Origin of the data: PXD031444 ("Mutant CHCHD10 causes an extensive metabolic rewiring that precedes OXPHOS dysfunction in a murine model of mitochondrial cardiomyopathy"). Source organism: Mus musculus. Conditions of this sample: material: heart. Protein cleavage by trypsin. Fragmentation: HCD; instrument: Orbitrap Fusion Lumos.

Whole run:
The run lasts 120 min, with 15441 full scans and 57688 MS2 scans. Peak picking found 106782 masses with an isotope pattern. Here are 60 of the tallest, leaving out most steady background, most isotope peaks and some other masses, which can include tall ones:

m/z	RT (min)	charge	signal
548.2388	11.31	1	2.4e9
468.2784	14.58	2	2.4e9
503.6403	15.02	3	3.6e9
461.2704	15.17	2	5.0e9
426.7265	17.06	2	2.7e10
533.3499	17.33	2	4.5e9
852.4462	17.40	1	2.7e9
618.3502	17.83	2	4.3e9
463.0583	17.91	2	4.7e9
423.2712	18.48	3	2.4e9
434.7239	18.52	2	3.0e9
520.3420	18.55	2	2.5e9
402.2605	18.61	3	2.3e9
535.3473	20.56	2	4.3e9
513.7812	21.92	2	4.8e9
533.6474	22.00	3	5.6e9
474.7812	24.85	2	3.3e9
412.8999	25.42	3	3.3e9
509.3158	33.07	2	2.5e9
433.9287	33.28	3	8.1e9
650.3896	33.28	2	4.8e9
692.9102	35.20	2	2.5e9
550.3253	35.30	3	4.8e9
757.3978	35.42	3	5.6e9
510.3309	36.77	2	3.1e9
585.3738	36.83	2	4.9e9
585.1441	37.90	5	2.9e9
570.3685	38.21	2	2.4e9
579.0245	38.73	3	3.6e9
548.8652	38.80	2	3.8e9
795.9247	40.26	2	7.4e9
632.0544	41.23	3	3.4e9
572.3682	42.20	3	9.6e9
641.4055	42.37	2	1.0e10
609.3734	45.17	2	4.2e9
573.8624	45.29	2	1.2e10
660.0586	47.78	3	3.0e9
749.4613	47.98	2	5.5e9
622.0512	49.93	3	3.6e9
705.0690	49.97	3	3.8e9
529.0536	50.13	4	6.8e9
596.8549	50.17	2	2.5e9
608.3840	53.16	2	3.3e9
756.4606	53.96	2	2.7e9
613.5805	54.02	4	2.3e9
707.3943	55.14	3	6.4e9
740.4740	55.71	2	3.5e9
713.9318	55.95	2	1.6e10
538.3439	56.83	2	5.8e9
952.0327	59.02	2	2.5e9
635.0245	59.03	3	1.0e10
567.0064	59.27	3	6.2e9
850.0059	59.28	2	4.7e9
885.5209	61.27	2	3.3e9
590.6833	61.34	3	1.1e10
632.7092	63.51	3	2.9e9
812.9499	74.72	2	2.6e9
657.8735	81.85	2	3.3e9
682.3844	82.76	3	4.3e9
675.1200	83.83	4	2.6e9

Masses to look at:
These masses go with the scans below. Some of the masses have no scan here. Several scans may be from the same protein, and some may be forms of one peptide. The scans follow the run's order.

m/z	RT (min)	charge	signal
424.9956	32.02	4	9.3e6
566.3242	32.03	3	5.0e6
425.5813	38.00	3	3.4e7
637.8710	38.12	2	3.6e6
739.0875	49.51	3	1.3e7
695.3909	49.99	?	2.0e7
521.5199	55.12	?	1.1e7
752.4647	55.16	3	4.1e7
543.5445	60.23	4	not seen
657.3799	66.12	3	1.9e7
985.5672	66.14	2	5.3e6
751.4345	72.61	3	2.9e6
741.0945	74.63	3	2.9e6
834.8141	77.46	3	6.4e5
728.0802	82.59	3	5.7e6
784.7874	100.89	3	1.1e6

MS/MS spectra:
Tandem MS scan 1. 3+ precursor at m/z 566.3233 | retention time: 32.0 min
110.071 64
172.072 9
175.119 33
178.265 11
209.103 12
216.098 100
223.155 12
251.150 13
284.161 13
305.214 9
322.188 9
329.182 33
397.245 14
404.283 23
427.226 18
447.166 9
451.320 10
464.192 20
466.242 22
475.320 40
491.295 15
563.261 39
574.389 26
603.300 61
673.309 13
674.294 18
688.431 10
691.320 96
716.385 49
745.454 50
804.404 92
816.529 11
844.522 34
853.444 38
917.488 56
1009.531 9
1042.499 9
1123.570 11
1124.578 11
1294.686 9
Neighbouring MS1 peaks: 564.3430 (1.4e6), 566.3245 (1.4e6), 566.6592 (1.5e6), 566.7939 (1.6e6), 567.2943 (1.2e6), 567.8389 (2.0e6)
Peak assignments: 110.071 is immonium H | 172.072 is internal NG | 175.119 is y1 | 223.155 is internal HL-CO | 251.150 is internal HL | 305.214 is cleaved tag | 404.283 is b1 | 427.226 is y6²⁺ | 466.242 is y3 | 475.320 is b2 | 491.295 is b7²⁺ | 574.389 is b3 | 603.300 is y4 | 688.431 is b4 | 716.385 is y5 | 745.454 is b5 | 816.529 is a6 | 844.522 is b6 | 853.444 is y6 | 1009.531 is y8 | 1123.570 is y9 | 1124.578 is y9 13C
Potential peptides:
1. [+304.2071]-VAVNGVHLHYQR (prob. 99%)

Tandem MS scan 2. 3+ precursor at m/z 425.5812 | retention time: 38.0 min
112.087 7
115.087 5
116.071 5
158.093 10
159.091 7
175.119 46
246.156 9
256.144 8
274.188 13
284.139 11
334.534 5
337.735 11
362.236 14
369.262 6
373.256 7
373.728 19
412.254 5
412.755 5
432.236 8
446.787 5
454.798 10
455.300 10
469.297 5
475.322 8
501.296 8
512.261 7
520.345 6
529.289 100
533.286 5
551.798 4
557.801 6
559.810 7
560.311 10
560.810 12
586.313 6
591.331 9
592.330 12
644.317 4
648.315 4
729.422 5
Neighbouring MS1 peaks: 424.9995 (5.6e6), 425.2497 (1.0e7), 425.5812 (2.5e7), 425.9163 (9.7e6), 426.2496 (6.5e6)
Peak assignments: 112.087 is immonium R-NH3 | 158.093 is y1-NH3 | 159.091 is immonium W | 175.119 is y1 | 246.156 is y2 | 256.144 is internal PW-CO | 284.139 is internal PW | 362.236 is b1 | 373.728 is b4²⁺ | 432.236 is y3 | 475.322 is b2 | 512.261 is y4-NH3 | 529.289 is y4 | 644.317 is y5 | 729.422 is b4-NH3
Potential peptides:
1. [+304.2071]-GLRDPWAR (prob. 99%)

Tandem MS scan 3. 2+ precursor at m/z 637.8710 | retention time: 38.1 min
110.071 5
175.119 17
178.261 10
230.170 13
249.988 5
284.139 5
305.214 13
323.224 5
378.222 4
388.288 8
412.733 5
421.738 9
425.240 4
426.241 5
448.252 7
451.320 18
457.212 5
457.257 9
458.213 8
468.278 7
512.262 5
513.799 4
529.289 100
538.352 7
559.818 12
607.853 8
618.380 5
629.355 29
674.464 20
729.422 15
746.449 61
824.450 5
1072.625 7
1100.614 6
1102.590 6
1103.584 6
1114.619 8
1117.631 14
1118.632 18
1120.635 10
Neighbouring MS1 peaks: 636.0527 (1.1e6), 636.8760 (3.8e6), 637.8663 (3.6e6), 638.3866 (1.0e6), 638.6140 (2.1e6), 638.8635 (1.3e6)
Peak assignments: 175.119 is y1 | 284.139 is internal PW | 305.214 is cleaved tag | 448.252 is y7-H2O²⁺ | 457.257 is y7²⁺ | 512.262 is y4-NH3 | 529.289 is y4 | 629.355 is precursor-NH3²⁺ | 729.422 is b4-NH3 | 746.449 is b4 | 1072.625 is a7 | 1100.614 is b7
Potential peptides:
1. [+304.2071]-GLRDPWAR (prob. 90%)

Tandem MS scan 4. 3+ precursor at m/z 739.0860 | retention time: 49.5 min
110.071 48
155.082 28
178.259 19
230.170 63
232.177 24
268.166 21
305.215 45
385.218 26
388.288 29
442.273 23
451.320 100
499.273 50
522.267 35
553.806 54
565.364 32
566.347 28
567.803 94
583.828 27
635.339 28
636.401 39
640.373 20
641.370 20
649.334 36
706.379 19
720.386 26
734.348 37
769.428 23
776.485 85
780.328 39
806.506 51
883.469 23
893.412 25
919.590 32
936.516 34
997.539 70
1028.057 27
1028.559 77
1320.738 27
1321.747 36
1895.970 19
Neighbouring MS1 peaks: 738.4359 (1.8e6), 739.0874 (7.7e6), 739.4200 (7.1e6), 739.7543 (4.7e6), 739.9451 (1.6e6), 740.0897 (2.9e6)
Peak assignments: 305.215 is cleaved tag | 451.320 is y1 | 522.267 is b2 | 566.347 is y2 | 583.828 is b5²⁺ | 640.373 is b6²⁺ | 720.386 is b7²⁺ | 734.348 is b4 | 776.485 is y4 | 936.516 is y5
Potential peptides:
1. [+304.2071]-GC[+57.0215]PDK[+304.2071]LC[+57.0215]PLDK[+304.2071] (prob. 99%)

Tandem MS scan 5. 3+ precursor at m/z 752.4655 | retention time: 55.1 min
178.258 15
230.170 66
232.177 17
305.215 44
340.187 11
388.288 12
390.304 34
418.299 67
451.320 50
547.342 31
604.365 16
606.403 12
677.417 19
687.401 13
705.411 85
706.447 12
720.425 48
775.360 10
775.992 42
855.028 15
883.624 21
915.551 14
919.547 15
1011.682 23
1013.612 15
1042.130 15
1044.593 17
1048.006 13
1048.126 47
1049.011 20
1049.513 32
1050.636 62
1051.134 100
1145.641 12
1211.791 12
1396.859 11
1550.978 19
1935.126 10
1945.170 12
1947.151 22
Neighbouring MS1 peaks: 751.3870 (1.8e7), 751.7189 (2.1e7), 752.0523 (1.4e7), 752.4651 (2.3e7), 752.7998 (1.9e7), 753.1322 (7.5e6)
Peak assignments: 305.215 is cleaved tag | 340.187 is internal PLE | 390.304 is a1 | 418.299 is b1 | 451.320 is y1 | 547.342 is b2 | 604.365 is b3 | 606.403 is y5²⁺ | 677.417 is a4 | 687.401 is b4-H2O | 705.411 is b4 | 775.992 is y8²⁺ | 855.028 is y10²⁺ | 883.624 is y2 | 915.551 is b6 | 919.547 is y11²⁺ | 1011.682 is y3 | 1044.593 is b7 | 1145.641 is b8 | 1211.791 is y5 | 1550.978 is y8
Potential peptides:
1. [+304.2071]-IEGTPLETVQK[+304.2071]K[+304.2071] (prob. 99%)

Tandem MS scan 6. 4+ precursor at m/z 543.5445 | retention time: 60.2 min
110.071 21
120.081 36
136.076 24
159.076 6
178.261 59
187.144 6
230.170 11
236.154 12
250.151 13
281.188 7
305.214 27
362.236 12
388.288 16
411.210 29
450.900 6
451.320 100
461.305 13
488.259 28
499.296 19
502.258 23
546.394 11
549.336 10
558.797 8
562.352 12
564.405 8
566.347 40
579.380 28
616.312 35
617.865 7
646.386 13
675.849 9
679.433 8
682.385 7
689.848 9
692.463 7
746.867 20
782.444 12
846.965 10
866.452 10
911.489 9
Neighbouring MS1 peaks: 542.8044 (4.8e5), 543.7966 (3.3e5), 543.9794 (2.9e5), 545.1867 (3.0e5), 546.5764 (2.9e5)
Peak assignments: 110.071 is immonium H | 120.081 is immonium F | 136.076 is immonium Y | 250.151 is b2²⁺ | 305.214 is cleaved tag | 362.236 is b1 | 411.210 is b8³⁺ | 451.320 is y1 | 499.296 is b2 | 502.258 is b6²⁺ | 558.797 is b7²⁺ | 566.347 is y2 | 616.312 is b8²⁺ | 679.433 is y3 | 689.848 is b9²⁺ | 746.867 is b10²⁺ | 866.452 is b5
Potential peptides:
1. [+304.2071]-GHFYGHLDFNLDK[+304.2071] (prob. 99%)

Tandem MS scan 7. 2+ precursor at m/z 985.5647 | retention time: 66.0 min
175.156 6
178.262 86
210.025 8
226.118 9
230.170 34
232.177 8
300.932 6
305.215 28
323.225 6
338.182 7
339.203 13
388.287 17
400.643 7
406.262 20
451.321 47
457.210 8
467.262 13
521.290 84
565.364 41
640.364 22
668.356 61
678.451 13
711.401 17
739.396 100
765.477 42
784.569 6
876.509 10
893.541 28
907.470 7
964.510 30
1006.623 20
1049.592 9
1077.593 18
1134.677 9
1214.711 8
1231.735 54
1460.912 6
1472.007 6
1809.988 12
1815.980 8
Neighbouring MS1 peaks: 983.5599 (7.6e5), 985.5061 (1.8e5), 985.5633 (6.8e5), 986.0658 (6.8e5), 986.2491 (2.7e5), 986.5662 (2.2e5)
Peak assignments: 226.118 is internal PQ | 305.215 is cleaved tag | 339.203 is internal PQL | 406.262 is b1 | 451.321 is y1 | 467.262 is internal PQLQ | 521.290 is b2 | 565.364 is y2 | 640.364 is a3 | 668.356 is b3 | 678.451 is y3 | 711.401 is a4 | 739.396 is b4 | 765.477 is y4 | 876.509 is y5-NH3 | 893.541 is y5 | 964.510 is b6 | 1006.623 is y6 | 1049.592 is a7 | 1077.593 is b7 | 1134.677 is y7 | 1214.711 is y8-NH3 | 1231.735 is y8
Potential peptides:
1. [+304.2071]-TDFAPQLQSLNK[+304.2071] (prob. 99%)

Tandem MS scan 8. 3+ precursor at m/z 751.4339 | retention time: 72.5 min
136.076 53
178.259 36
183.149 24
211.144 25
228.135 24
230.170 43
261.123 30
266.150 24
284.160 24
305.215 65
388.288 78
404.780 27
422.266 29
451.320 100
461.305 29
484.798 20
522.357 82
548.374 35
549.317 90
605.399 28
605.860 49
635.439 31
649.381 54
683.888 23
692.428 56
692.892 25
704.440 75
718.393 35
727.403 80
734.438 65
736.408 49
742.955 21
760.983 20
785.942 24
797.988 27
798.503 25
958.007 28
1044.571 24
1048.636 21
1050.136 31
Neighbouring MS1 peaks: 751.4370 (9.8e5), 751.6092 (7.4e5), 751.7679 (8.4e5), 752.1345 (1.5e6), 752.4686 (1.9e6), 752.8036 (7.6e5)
Peak assignments: 136.076 is immonium Y | 305.215 is cleaved tag | 422.266 is b5²⁺ | 451.320 is y1 | 522.357 is y2 | 635.439 is y3 | 798.503 is y4
Potential peptides:
1. K[+304.2071]PLEALYGYDYLAK[+304.2071] (prob. 80%)
2. none of these (prob. 20%)

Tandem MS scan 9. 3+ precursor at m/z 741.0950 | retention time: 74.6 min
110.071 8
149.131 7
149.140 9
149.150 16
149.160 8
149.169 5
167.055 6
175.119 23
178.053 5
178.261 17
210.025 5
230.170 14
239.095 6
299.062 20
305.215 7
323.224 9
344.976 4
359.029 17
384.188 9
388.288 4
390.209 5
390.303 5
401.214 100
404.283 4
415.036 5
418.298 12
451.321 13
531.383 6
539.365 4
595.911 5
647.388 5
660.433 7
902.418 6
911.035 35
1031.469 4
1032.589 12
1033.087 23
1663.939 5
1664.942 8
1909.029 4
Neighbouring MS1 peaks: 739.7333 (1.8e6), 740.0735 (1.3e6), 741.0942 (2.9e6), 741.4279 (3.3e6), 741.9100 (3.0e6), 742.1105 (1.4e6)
Peak assignments: 175.119 is y1 | 305.215 is cleaved tag | 384.188 is y3-NH3 | 390.303 is a1 | 401.214 is y3 | 418.298 is b1 | 531.383 is b2 | 539.365 is b4²⁺ | 595.911 is b5²⁺ | 660.433 is b6²⁺ | 902.418 is y8 | 911.035 is b11²⁺ | 1031.469 is y9
Potential peptides:
1. [+304.2071]-ILNK[+304.2071]IESGELDPER (prob. 99%)

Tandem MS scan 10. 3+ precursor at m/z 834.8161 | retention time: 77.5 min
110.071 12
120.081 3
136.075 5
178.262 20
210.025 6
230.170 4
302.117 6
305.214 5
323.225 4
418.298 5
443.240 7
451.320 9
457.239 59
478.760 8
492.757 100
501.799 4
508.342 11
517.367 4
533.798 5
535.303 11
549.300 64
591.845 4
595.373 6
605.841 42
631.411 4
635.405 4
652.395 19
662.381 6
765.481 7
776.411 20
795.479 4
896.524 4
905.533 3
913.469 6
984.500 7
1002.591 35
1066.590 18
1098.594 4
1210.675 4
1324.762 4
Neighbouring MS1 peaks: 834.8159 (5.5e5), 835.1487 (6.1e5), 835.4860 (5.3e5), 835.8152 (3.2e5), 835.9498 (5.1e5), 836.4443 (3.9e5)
Peak assignments: 110.071 is immonium H | 302.117 is internal PGM[+15.9949] | 305.214 is cleaved tag | 451.320 is y1 | 457.239 is b6²⁺ | 492.757 is b7²⁺ | 501.799 is y8-CH4SO²⁺ | 508.342 is y2 | 533.798 is y8²⁺ | 549.300 is b8²⁺ | 595.373 is y3 | 605.841 is b9²⁺ | 652.395 is y4 | 662.381 is b10²⁺ | 765.481 is y5 | 776.411 is b5 | 795.479 is y13²⁺ | 905.533 is y7-CH4SO | 913.469 is b6 | 984.500 is b7 | 1002.591 is y8-CH4SO | 1066.590 is y8 | 1210.675 is b9
Potential peptides:
1. [+304.2071]-VGEGEHAILLLPGM[+15.9949]LGSGK[+304.2071] (prob. 95%)

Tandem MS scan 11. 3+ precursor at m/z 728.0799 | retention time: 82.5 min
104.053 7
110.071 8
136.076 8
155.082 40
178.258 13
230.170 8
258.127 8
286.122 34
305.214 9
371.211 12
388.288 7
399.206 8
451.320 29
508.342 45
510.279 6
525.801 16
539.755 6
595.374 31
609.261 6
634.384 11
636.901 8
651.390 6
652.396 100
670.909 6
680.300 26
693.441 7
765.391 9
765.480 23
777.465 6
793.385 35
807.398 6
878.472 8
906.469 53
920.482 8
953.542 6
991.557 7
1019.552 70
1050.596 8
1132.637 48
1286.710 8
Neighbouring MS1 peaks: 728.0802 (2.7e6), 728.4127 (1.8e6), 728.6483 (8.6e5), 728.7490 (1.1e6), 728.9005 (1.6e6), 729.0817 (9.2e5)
Against scan 10, the neutral mass is about 320.21 Da lighter. Shared peaks include scan 10's y1, y2, y3, y4 and y5.
Peak assignments: 104.053 is immonium M | 110.071 is immonium H | 155.082 is internal PG | 286.122 is internal PGM | 305.214 is cleaved tag | 399.206 is internal LPGM | 451.320 is y1 | 508.342 is y2 | 510.279 is b10²⁺ | 525.801 is y8²⁺ | 595.374 is y3 | 609.261 is b6 | 634.384 is y4-H2O | 652.396 is y4 | 680.300 is b7 | 765.391 is a8 | 765.480 is y5 | 793.385 is b8 | 878.472 is a9 | 906.469 is b9 | 953.542 is y7 | 991.557 is a10 | 1019.552 is b10 | 1050.596 is y8 | 1132.637 is b11 | 1286.710 is b13
Potential peptides:
1. VGEGEHAILLLPGMLGSGK[+304.2071] (prob. 99%)

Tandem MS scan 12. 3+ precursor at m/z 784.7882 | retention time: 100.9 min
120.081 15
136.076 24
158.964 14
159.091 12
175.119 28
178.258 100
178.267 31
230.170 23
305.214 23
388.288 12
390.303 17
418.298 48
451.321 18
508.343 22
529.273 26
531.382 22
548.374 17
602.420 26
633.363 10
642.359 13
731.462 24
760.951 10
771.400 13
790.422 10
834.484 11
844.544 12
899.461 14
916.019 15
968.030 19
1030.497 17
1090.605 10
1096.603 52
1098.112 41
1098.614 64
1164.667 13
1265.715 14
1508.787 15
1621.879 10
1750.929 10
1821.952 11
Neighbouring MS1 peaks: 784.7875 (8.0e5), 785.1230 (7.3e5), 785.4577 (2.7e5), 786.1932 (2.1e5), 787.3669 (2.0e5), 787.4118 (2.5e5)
Peak assignments: 159.091 is immonium W | 175.119 is y1 | 305.214 is cleaved tag | 390.303 is a1 | 418.298 is b1 | 531.382 is b2 | 602.420 is b3 | 633.363 is y7²⁺ | 731.462 is b4 | 844.544 is b5 | 968.030 is y13²⁺ | 1164.667 is y6 | 1265.715 is y7 | 1621.879 is y10 | 1750.929 is y11 | 1821.952 is y12
Potential peptides:
1. [+304.2071]-IIAELNETWEEK[+304.2071]LR (prob. 99%)

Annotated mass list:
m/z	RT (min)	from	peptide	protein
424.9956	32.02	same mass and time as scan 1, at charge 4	[+304.2071]-VAVNGVHLHYQR	Bphl
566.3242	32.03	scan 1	[+304.2071]-VAVNGVHLHYQR	Bphl
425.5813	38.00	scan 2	[+304.2071]-GLRDPWAR	Ndufb3
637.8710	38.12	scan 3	[+304.2071]-GLRDPWAR	Ndufb3
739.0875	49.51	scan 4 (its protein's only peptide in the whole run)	[+304.2071]-GC[+57.0215]PDK[+304.2071]LC[+57.0215]PLDK[+304.2071]	Acp6 (rests on one peptide)
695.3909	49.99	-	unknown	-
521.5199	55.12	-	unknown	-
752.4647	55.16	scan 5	[+304.2071]-IEGTPLETVQK[+304.2071]K[+304.2071]	Ndufb3
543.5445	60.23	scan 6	[+304.2071]-GHFYGHLDFNLDK[+304.2071]	Gys1
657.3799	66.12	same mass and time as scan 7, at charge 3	[+304.2071]-TDFAPQLQSLNK[+304.2071]	Bphl
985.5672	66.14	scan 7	[+304.2071]-TDFAPQLQSLNK[+304.2071]	Bphl
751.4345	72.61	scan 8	K[+304.2071]PLEALYGYDYLAK[+304.2071] (uncertain)	Bphl, if the peptide is right
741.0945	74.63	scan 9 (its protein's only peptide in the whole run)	[+304.2071]-ILNK[+304.2071]IESGELDPER	Rab4a (rests on one peptide)
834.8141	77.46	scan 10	[+304.2071]-VGEGEHAILLLPGM[+15.9949]LGSGK[+304.2071]	Bphl
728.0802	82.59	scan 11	VGEGEHAILLLPGMLGSGK[+304.2071]	Bphl
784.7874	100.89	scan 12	[+304.2071]-IIAELNETWEEK[+304.2071]LR	Kif1c (or a close relative)

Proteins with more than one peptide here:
- Scans 1, 7, 10 and 11: 3 peptides of Serine hydrolase BPHL (Bphl, Q8R164). These scans cover residues 44-86 of its 291 residues. Scan 8 may belong here too.
- Scans 2, 3 and 5: 2 peptides of NADH dehydrogenase [ubiquinone] 1 beta subcomplex subunit 3 (Ndufb3, Q9CQZ6). These scans cover residues 30-41 and 46-53 of its 104 residues.